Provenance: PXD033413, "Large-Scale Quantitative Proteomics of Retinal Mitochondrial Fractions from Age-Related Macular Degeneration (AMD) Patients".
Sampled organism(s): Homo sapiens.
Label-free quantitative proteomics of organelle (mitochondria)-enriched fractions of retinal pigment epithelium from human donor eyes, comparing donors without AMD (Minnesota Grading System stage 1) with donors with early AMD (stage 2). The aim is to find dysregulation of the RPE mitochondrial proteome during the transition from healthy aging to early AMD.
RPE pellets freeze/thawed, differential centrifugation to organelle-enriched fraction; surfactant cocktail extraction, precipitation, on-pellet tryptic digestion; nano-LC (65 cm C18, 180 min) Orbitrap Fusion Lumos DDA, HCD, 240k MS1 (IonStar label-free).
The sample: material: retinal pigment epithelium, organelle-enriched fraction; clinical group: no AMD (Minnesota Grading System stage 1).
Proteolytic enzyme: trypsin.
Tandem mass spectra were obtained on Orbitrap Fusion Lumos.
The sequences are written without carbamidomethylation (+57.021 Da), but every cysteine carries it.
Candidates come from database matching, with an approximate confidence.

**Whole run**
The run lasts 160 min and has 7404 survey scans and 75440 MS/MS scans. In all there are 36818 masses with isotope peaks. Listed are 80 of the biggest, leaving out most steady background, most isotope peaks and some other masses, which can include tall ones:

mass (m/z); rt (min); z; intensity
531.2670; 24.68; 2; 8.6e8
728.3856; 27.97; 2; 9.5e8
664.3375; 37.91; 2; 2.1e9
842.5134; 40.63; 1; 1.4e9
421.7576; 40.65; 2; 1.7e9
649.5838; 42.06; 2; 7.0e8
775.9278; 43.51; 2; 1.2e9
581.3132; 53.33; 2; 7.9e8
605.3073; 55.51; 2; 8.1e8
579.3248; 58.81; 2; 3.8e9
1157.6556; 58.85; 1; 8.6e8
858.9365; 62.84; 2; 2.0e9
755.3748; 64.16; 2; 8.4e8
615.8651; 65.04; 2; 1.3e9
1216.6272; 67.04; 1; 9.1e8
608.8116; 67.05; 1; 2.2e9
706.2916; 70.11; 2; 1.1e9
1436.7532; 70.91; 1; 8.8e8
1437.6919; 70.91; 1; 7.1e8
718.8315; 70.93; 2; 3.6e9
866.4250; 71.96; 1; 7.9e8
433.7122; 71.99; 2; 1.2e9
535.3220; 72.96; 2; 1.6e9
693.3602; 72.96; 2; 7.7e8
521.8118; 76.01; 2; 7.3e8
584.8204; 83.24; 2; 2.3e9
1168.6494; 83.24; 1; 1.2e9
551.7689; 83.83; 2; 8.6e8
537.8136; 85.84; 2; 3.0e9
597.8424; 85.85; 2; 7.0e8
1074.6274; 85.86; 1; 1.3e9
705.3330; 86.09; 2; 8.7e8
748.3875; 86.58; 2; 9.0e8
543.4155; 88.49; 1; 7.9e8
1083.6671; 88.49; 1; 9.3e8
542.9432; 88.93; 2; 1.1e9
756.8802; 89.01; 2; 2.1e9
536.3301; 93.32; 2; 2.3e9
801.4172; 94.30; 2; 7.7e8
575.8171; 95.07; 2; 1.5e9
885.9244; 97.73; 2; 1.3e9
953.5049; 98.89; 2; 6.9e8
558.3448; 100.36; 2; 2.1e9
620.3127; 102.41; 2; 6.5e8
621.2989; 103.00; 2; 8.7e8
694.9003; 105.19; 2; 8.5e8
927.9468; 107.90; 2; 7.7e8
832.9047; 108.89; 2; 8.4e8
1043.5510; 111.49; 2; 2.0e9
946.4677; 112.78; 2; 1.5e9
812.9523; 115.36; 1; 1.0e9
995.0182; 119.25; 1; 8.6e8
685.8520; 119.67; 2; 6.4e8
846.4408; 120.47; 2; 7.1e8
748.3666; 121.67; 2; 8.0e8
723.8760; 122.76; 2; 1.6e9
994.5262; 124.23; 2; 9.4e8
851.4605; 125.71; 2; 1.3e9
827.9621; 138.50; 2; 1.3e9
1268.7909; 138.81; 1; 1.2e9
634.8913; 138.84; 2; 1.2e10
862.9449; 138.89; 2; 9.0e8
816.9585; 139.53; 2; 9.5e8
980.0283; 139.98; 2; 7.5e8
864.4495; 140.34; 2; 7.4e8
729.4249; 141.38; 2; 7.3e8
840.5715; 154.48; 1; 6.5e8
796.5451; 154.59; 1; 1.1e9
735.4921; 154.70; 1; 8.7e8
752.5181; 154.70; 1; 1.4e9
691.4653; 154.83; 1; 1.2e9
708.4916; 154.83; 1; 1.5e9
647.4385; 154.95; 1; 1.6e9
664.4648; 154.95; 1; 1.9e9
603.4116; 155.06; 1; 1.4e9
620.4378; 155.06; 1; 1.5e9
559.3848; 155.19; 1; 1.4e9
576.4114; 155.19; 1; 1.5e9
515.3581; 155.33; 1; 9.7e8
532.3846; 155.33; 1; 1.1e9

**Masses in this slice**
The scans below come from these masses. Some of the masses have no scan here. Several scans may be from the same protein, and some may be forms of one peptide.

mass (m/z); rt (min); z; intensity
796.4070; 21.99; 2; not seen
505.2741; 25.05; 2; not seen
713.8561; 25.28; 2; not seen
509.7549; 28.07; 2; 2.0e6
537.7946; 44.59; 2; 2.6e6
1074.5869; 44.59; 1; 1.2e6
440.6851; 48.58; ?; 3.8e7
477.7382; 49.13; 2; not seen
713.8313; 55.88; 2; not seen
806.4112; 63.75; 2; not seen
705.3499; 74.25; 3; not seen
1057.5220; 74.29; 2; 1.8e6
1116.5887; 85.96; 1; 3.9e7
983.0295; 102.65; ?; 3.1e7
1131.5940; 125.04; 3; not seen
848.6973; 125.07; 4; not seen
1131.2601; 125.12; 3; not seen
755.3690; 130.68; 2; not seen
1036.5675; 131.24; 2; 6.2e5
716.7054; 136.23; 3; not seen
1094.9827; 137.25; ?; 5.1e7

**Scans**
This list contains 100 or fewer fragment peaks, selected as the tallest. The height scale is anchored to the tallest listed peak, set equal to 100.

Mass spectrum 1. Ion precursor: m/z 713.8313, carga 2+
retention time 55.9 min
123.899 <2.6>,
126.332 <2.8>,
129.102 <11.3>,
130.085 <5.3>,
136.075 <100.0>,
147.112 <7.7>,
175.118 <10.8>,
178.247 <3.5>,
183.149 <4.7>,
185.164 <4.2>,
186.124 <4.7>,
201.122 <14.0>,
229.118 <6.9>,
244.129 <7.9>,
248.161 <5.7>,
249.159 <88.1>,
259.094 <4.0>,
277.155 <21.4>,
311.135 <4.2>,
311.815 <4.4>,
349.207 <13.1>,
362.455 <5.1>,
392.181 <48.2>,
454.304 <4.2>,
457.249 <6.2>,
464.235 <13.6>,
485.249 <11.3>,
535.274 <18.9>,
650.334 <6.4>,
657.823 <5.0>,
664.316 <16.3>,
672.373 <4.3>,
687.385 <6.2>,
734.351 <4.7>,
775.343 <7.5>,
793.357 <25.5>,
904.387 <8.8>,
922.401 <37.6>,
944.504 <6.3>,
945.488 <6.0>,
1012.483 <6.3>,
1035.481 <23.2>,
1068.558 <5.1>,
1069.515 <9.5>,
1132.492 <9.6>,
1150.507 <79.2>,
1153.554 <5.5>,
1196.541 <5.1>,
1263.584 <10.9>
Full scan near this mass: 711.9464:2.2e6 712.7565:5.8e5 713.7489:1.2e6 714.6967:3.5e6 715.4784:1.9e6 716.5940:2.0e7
Assigned peaks: Imm-Y 136.075; a2 249.159; y10 1150.507; b3 392.181; y8 922.401; y7 793.357; y9 1035.481; b2 277.155; y5 535.274; y6 664.316; LD-CO internal 201.122; y4 464.235; y3 349.207; y1-H2O 129.102; y11 1263.584; y10-H2O 1132.492; y8-H2O 904.387; y1 147.112; y7-H2O 775.343; LD internal 229.118; y2 248.161; y1-NH3 130.085; EE internal 259.094
Best candidate: YLDLEEEADTTK - confident
From: BAG family molecular chaperone regulator 5 (BAG5, Q9UL15)

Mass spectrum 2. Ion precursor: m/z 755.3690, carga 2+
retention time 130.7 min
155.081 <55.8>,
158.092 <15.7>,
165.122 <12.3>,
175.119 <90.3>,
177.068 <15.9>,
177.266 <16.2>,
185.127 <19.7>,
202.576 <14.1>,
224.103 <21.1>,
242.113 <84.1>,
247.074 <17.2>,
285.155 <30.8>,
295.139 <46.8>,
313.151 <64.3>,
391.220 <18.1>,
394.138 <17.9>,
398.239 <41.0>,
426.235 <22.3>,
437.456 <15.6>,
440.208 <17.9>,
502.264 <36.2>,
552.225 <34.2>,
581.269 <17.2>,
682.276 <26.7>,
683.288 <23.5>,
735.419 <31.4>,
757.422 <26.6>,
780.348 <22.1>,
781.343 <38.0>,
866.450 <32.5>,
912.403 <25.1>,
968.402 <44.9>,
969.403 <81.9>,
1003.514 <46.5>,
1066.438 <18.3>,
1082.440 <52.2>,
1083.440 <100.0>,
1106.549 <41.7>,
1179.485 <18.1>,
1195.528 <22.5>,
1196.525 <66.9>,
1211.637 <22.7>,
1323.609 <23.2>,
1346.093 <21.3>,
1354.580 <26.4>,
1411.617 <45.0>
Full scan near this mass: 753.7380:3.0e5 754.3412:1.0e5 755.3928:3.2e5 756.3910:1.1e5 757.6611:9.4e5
Assigned peaks: y1 175.119; y8 1003.514; y8^2 502.264; y7 866.450; y6 735.419; b3 394.138; b2 247.074; y1-NH3 158.092
Best candidate: MDFIHMAQFLTR - confident
From: TBC1 domain family member 14 (TBC1D14, Q9P2M4)

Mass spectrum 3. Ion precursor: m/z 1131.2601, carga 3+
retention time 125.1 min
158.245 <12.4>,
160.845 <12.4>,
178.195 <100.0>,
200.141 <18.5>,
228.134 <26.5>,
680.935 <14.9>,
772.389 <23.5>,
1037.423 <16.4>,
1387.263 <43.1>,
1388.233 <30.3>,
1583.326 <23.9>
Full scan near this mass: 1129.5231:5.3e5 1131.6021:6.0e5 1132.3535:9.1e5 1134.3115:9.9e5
Assigned peaks: y26^2 1387.263; b2 228.134; y7 772.389; a2 200.141
Best candidate: NLDFEPLSTTALILEDRPANLPAKPAEEAQK - tentative
From: TBC1 domain family member 14 (TBC1D14, Q9P2M4), if the peptide is right

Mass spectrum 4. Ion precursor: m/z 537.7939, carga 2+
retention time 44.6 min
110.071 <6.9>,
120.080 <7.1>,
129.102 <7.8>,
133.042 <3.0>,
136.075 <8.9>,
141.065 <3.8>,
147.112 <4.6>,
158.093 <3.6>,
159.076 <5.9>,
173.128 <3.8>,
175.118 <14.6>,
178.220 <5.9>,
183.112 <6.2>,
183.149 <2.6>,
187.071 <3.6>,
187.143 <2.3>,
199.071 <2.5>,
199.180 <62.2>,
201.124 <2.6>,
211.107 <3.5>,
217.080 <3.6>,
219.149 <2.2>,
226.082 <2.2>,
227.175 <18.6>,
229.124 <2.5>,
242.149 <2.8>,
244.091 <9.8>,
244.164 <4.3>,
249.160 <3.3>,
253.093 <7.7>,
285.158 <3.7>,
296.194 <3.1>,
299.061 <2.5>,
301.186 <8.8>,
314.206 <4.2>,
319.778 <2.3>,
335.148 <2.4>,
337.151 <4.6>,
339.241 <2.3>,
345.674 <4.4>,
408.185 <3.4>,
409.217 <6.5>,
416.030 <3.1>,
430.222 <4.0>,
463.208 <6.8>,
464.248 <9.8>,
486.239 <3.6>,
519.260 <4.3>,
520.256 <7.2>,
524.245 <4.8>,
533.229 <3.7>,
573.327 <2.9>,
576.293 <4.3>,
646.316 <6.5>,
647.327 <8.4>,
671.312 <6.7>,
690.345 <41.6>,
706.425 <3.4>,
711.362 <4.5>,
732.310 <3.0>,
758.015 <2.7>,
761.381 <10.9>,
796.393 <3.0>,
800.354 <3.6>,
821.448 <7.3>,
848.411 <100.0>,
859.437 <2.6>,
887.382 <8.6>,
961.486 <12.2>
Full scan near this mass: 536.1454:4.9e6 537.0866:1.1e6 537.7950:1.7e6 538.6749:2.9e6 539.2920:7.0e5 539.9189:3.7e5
Assigned peaks: y8 848.411; a2 199.180; y6 690.345; b2 227.175; y9 961.486; y7 761.381; y4 464.248; Imm-Y 136.075; y3 301.186; y1-H2O 129.102; LS-H2O internal 183.112; SA internal 159.076; y1 147.112; y6^2 345.674; y2 244.164; b3 314.206; LS-CO internal 173.128; SA-H2O internal 141.065; b3-H2O 296.194; LS internal 201.124
Best candidate: LLSAPEYGPK - confident
From: TBC1 domain family member 14 (TBC1D14, Q9P2M4)

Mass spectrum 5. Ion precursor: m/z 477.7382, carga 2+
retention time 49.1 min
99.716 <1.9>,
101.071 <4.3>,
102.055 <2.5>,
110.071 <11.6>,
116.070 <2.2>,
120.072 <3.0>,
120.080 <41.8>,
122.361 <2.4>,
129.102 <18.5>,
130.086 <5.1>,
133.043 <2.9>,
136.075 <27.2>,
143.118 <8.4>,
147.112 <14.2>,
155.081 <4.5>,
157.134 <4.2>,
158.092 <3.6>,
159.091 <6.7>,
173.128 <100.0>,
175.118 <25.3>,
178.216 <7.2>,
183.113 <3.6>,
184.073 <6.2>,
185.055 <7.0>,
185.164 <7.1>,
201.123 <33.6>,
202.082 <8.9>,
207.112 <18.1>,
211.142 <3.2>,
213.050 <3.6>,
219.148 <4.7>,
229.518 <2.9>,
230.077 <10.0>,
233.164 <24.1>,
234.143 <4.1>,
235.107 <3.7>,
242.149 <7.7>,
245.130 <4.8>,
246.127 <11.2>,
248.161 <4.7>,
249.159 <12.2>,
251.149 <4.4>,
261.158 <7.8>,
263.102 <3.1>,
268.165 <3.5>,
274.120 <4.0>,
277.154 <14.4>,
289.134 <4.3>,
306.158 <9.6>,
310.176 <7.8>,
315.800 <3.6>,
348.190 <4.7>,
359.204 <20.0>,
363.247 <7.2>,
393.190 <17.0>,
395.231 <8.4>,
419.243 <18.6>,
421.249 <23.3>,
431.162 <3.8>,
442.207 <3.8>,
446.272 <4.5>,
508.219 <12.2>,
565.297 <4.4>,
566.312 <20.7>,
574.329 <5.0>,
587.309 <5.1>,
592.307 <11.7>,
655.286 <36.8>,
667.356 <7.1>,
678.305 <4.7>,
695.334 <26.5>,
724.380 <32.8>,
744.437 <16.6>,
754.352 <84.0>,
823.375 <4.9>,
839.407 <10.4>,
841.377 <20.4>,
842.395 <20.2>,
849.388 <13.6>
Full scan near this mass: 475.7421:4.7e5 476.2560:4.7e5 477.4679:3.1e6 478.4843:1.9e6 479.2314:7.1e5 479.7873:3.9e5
Assigned peaks: a2 173.128; y6 754.352; Imm-F 120.080; y5 655.286; b2 201.123; y1 175.118; y3 393.190; y4 508.219; y2 306.158; y2-NH3 289.134; y1-NH3 158.092; b2-H2O 183.113
Best candidate: TVVFDSMR - confident
From: Superkiller complex protein 2 (SKIC2, Q15477)

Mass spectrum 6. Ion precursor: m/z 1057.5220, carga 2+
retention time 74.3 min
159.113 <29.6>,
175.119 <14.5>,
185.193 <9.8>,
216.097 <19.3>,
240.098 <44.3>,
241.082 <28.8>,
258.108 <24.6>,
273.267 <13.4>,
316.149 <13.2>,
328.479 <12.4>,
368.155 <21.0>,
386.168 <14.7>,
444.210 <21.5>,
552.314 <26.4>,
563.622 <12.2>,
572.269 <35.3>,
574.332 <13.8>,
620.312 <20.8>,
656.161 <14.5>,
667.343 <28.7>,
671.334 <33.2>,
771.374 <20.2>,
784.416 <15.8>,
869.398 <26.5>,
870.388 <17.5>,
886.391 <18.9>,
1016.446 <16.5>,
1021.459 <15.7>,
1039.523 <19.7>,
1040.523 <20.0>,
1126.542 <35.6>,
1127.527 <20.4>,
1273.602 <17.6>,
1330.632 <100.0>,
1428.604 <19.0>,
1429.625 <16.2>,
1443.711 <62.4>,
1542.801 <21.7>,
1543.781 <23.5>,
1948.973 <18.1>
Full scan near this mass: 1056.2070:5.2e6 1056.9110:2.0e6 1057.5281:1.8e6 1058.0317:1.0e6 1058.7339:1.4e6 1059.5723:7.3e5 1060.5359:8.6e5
Assigned peaks: y12 1330.632; y13 1443.711; EQ-H2O internal 240.098; y10 1126.542; b5 572.269; b6 671.334; a2 159.113; y5 667.343; y7 869.398; y4 552.314; EQ internal 258.108; y14 1542.801; b4 444.210; EQQ-H2O internal 368.155; y9 isotope 1040.523; y9 1039.523; y11 1273.602; b7 784.416; EQQ internal 386.168; b3 316.149
Best candidate: SVEQQVIGFSGLSDDKNYK - confident
From: BAG family molecular chaperone regulator 5 (BAG5, Q9UL15)

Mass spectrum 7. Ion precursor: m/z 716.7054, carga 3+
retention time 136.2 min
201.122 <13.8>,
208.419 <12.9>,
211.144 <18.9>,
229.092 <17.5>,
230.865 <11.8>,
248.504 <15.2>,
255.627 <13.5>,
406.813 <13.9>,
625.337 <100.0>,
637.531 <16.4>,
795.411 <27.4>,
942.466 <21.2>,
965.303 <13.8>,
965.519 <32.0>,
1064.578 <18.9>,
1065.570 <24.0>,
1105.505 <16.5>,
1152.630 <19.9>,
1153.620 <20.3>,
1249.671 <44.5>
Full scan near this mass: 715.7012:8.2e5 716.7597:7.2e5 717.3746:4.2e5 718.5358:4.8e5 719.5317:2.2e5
Assigned peaks: y11^2 625.337; y11 1249.671; y7 795.411; y8 942.466; y10 1152.630; IP internal 211.144; b2 229.092; IS internal 201.122
Best candidate: NNEDISIIPPLFTVSVD(-18.01)HR - doubtful; NNEDISIIPPLFT(-18.01)VSVDHR - doubtful; NNEDISIIPPLFTVS(-18.01)VDHR - doubtful
From: Translocon-associated protein subunit delta (SSR4, P51571), if the peptide is right

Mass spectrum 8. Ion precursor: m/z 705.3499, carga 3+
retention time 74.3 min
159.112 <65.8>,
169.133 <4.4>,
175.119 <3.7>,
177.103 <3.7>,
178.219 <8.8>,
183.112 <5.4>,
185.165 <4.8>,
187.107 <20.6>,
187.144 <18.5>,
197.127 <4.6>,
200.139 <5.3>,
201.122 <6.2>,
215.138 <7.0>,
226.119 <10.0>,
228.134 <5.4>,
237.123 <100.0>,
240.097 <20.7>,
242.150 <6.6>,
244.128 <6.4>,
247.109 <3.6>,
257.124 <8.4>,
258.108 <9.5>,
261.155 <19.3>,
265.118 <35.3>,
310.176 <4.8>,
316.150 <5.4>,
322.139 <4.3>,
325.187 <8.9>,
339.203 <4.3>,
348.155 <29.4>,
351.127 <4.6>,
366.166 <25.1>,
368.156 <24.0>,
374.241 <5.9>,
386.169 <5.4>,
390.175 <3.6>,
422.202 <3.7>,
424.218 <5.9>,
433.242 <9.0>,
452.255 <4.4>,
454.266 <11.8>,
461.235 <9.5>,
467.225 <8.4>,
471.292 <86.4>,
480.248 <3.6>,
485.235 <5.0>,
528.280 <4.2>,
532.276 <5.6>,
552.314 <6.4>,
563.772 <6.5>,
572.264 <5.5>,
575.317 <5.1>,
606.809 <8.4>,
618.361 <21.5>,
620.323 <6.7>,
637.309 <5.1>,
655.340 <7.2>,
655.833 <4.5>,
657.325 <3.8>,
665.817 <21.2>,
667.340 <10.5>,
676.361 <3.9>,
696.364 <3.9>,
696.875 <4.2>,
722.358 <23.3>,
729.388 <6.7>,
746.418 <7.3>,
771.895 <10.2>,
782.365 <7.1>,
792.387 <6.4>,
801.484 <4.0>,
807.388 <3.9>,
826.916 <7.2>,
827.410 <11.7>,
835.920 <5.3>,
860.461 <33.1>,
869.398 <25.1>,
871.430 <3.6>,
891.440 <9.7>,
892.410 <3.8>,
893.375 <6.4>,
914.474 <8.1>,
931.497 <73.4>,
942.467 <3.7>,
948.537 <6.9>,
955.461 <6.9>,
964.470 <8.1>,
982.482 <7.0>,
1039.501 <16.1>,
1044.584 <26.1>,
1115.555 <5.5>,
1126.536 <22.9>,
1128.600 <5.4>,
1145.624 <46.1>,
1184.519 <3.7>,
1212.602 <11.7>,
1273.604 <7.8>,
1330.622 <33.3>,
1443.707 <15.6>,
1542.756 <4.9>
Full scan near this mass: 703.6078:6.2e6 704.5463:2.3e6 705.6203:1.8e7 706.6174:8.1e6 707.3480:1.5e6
Same neutral mass as scan 6, at another charge and at about the same time. The peaks in common include scan 6's y4, y5, y7, y9, y10, y11, y12 and y13.
Assigned peaks: a2 159.112; y12 1330.622; y7 869.398; EQQ-H2O internal 368.156; y13^2 722.358; y10 1126.536; y12^2 665.817; b2 187.107; y9 1039.501; y13 1443.707; y15-NH3^2 827.410; y5 667.340; y14^2 771.895; y16-NH3^2 891.440; y17^2 964.470; y11 1273.604; y15-H2O^2 826.916; y6 782.365; y8 982.482; y17-H2O^2 955.461; y10^2 563.772; y4 552.314; y3 424.218; b5 572.264; EQQ internal 386.169; b3 316.150; y15^2 835.920; y11^2 637.309; VEQQ internal 485.235; y2 310.176
Best candidate: SVEQQVIGFSGLSDDKNYK - confident
From: BAG family molecular chaperone regulator 5 (BAG5, Q9UL15)
Further peaks fit a co-eluting peptide: TYTIANQFPLNK (2+, m/z 705.37): y2 261.155; b2 265.118; b3 366.166; y3 374.241; y4 471.292; y5 618.361; y6 746.418; b7 792.387; y7 860.461; y8 931.497; y9 1044.584; y10 1145.624

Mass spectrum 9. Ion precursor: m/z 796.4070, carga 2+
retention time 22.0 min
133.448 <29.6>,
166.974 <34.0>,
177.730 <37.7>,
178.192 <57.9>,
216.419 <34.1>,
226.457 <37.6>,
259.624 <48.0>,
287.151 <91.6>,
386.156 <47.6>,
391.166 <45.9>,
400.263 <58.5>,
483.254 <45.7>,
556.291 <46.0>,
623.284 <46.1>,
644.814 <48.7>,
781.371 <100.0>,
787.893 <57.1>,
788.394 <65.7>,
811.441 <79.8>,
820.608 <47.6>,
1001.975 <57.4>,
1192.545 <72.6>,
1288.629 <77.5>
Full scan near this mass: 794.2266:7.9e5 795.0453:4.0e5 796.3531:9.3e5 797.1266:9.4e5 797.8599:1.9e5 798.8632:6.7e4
Assigned peaks: b6 781.371; b2-NH3 287.151; y7 811.441; y11 1288.629; b10 1192.545; prec-NH3^2 isotope 788.394; y3 400.263; prec-NH3^2 787.893; y11^2 644.814
Best candidate: FRPHQDANPEKPR - fairly confident
From: Cell surface hyaluronidase CEMIP2 (CEMIP2, Q9UHN6)

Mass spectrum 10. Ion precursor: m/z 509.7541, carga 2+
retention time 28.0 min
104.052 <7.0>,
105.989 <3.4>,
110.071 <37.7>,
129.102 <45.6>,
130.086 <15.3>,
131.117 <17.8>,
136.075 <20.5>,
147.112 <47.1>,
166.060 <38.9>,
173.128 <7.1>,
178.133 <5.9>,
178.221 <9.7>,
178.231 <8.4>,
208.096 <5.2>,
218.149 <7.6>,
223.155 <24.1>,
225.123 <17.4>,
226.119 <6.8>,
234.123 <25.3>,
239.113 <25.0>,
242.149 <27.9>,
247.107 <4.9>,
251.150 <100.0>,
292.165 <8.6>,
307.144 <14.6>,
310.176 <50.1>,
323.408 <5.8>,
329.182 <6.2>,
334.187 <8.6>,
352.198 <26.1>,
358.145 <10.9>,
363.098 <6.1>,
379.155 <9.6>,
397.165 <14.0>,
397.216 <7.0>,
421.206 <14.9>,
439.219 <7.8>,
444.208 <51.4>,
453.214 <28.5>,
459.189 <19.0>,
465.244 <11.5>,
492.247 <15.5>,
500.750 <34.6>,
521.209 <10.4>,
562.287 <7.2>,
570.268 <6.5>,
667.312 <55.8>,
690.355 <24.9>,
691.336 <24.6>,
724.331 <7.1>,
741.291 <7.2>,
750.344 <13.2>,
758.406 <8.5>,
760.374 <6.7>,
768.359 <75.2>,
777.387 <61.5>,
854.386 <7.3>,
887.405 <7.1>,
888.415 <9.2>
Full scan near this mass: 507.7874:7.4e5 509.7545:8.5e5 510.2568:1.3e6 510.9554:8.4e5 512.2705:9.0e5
Assigned peaks: b2 251.150; y6 768.359; y5 667.312; y7-H2O^2 444.208; y2 310.176; y1 147.112; y1-H2O 129.102; Imm-H 110.071; prec-H2O^2 500.750; y7^2 453.214; b3 352.198; HT internal 239.113; a2 223.155; Imm-Y 136.075; TPME internal 459.189; y1-NH3 130.086; y3-H2O 421.206; y6-H2O 750.344; PME internal 358.145; PMEY internal 521.209; b3-H2O 334.187; y2-H2O 292.165; y3 439.219; b7-H2O 854.386; y7-H2O 887.405; Imm-M 104.052
Best candidate: IHTPMEYK - confident
From: Isocitrate dehydrogenase [NAD] subunit beta, mitochondrial (IDH3B, O43837)

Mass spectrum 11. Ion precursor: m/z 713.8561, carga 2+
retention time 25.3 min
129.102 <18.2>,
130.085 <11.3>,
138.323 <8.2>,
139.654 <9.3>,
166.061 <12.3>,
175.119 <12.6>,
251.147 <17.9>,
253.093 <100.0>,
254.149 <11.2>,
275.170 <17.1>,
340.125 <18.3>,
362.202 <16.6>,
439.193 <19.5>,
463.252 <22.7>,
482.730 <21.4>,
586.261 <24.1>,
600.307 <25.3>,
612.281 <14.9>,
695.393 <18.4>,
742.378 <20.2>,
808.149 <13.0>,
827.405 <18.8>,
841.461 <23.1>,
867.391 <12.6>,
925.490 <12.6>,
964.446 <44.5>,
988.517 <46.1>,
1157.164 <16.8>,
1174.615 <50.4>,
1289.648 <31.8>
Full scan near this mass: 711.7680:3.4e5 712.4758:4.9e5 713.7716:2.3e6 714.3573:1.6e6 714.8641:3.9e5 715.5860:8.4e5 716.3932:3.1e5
Assigned peaks: b2 253.093; y12 1174.615; y10 988.517; y13 1289.648; y6 600.307; b5 586.261; y9 841.461; y5 463.252; b9^2 482.730; y8 742.378; b4 439.193; b8 827.405; b3 340.125; y1-H2O 129.102; y3 275.170; y4 362.202; y1-NH3 130.085
Best candidate: HDSVFVAAHTSAGK - confident
From: Superkiller complex protein 2 (SKIC2, Q15477)

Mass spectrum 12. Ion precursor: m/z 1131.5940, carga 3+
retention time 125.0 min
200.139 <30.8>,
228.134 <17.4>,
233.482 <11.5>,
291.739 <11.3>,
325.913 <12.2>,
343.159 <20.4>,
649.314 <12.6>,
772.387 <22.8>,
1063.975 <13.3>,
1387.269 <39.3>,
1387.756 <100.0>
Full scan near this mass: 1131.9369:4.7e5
Assigned peaks: y26^2 1387.269; a2 200.139; y7 772.387; b3 343.159; b2 228.134
Best candidate: NLDFEPLSTTALILEDRPANLPAKPAEEAQK as its M+1 isotope - tentative
From: TBC1 domain family member 14 (TBC1D14, Q9P2M4), if the peptide is right

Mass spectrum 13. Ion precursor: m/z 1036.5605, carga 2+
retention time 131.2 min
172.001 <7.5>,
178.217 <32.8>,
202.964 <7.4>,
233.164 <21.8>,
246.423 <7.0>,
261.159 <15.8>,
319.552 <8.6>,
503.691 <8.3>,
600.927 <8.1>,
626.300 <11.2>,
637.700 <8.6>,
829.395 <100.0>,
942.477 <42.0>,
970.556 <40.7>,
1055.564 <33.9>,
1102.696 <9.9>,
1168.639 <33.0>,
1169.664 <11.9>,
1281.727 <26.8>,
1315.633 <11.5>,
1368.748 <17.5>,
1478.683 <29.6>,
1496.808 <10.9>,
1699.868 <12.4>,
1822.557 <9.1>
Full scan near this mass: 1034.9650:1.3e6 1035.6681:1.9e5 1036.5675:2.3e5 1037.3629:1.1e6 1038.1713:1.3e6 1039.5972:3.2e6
Assigned peaks: y6 829.395; y7 942.477; y8 1055.564; y9 1168.639; y10 1281.727; a2 233.164; y11 1368.748; b2 261.159; y12 1496.808
Best candidate: FLLSDQSLLLLPEYHQR - confident
From: Superkiller complex protein 2 (SKIC2, Q15477)

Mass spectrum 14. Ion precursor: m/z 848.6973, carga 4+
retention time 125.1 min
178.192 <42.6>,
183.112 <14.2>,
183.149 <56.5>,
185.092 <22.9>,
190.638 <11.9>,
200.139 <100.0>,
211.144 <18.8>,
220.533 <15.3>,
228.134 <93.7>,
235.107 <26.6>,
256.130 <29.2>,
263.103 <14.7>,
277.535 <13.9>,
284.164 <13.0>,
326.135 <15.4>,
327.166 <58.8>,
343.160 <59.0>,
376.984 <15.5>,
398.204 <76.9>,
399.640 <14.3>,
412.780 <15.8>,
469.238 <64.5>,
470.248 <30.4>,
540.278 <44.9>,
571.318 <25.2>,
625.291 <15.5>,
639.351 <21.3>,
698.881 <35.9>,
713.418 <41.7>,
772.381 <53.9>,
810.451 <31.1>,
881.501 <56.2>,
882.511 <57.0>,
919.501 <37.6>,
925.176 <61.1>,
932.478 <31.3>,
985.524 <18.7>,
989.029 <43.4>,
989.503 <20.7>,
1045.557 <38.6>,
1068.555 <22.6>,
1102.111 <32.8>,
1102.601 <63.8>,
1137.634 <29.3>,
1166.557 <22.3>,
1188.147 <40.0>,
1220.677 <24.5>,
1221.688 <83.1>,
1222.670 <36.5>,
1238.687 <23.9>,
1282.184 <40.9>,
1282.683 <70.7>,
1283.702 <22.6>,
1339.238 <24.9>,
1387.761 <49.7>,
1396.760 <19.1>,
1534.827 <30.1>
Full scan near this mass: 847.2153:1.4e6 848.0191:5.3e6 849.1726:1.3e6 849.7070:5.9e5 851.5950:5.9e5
Assigned peaks: a2 200.139; b2 228.134; y24^2 isotope 1282.683; y26^3 925.176; b3 343.160; y7 772.381; y18^2 989.029; y24^2 1282.184; y22^2 1188.147; y19^2 1045.557; y20^2 1102.111; y17^2 932.478; y15^2 810.451; y21^2 1137.634; y23^2 1238.687; y10 1068.555; y12-H2O^2 639.351; b3-NH3 326.135
Best candidate: NLDFEPLSTTALILEDRPANLPAKPAEEAQK - fairly confident
From: TBC1 domain family member 14 (TBC1D14, Q9P2M4)

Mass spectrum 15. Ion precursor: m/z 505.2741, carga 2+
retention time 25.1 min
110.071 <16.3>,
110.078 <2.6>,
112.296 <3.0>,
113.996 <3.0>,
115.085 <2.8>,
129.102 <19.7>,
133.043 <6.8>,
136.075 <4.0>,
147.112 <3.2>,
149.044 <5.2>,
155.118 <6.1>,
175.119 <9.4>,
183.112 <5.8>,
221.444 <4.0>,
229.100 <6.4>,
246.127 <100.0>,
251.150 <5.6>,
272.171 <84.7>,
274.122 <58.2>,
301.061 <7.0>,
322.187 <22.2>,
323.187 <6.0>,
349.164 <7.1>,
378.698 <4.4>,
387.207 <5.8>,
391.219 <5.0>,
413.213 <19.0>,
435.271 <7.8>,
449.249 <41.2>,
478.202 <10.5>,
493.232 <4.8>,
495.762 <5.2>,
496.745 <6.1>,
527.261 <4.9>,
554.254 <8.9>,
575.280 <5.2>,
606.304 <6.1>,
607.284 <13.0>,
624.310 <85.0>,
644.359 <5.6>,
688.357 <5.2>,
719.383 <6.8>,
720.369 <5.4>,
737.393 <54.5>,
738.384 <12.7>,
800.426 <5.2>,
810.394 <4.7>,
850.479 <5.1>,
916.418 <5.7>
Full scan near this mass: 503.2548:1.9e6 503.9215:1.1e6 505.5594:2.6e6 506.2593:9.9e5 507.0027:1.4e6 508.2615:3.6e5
Assigned peaks: y2 272.171; b3 322.187; y7^2 413.213; Imm-H 110.071; b7 738.384; y1 175.119; b4 435.271; b7-H2O 720.369; y6 688.357; y5 575.280
Best candidate: LAHISTDPR - confident
From: ATP-dependent RNA helicase DHX30 (DHX30, Q7L2E3)

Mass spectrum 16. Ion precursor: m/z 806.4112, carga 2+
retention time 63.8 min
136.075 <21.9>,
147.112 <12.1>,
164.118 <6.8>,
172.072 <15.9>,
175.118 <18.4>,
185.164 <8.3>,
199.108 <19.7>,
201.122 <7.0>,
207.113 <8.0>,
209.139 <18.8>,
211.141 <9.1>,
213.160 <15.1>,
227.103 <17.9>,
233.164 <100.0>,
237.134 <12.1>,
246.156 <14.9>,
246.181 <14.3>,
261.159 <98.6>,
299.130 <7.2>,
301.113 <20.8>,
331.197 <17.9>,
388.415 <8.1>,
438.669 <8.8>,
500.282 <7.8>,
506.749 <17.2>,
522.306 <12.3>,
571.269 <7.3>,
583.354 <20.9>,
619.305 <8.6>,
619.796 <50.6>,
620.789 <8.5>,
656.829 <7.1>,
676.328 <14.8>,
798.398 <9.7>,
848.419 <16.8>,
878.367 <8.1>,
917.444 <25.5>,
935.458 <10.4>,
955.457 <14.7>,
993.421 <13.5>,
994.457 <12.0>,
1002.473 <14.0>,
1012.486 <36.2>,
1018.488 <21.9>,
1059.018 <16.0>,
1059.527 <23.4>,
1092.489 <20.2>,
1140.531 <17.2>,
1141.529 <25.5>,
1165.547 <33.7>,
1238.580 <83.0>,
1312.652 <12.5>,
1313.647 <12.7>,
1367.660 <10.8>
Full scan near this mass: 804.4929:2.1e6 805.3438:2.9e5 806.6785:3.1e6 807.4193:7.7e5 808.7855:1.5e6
Assigned peaks: a2 233.164; b2 261.159; y11 1238.580; y11^2 619.796; y9 1012.486; y10 1141.529; y5 583.354; PE-CO internal 199.108; PE internal 227.103; y9^2 506.749; y12^2 676.328; y8 955.457; y2 246.181; y1 147.112; LP internal 211.141; y10^2 571.269; TV internal 201.122
Best candidate: LFLPEGPCDHTVVK - confident
From: Superkiller complex protein 2 (SKIC2, Q15477)

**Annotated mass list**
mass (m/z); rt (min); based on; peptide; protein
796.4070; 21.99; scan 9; FRPHQDANPEKPR; CEMIP2
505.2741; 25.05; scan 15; LAHISTDPR; DHX30
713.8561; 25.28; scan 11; HDSVFVAAHTSAGK; SKIC2
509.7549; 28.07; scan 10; IHTPMEYK; IDH3B
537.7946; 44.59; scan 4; LLSAPEYGPK; TBC1D14
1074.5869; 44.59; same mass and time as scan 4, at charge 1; LLSAPEYGPK; TBC1D14
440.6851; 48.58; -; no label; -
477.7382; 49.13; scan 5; TVVFDSMR; SKIC2
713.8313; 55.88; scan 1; YLDLEEEADTTK; BAG5
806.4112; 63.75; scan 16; LFLPEGPCDHTVVK; SKIC2
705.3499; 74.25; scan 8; SVEQQVIGFSGLSDDKNYK; BAG5
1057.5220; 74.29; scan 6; SVEQQVIGFSGLSDDKNYK; BAG5
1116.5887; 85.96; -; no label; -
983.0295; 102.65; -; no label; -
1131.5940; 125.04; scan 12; NLDFEPLSTTALILEDRPANLPAKPAEEAQK as its M+1 isotope (uncertain); TBC1D14, if the peptide is right
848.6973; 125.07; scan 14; NLDFEPLSTTALILEDRPANLPAKPAEEAQK; TBC1D14
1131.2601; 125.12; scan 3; NLDFEPLSTTALILEDRPANLPAKPAEEAQK (uncertain); TBC1D14, if the peptide is right
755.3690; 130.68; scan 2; MDFIHMAQFLTR; TBC1D14
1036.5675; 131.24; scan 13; FLLSDQSLLLLPEYHQR; SKIC2
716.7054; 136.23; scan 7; NNEDISIIPPLFTVSVD(-18.01)HR (only a guess); SSR4, if the peptide is right
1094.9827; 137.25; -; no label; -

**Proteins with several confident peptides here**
- Scans 1, 6 and 8: 2 peptides of BAG family molecular chaperone regulator 5 (BAG5, Q9UL15). These scans cover residues 22-40 and 255-266 of its 447 residues.
- Scans 2, 4 and 14: 3 peptides of TBC1 domain family member 14 (TBC1D14, Q9P2M4). These scans cover residues 40-49, 303-333 and 633-644 of its 693 residues. Scans 3 and 12 may belong here too.
- Scans 5, 11, 13 and 16: 4 peptides of Superkiller complex protein 2 (SKIC2, Q15477). These scans cover residues 325-338, 675-682, 906-919 and 1042-1058 of its 1246 residues.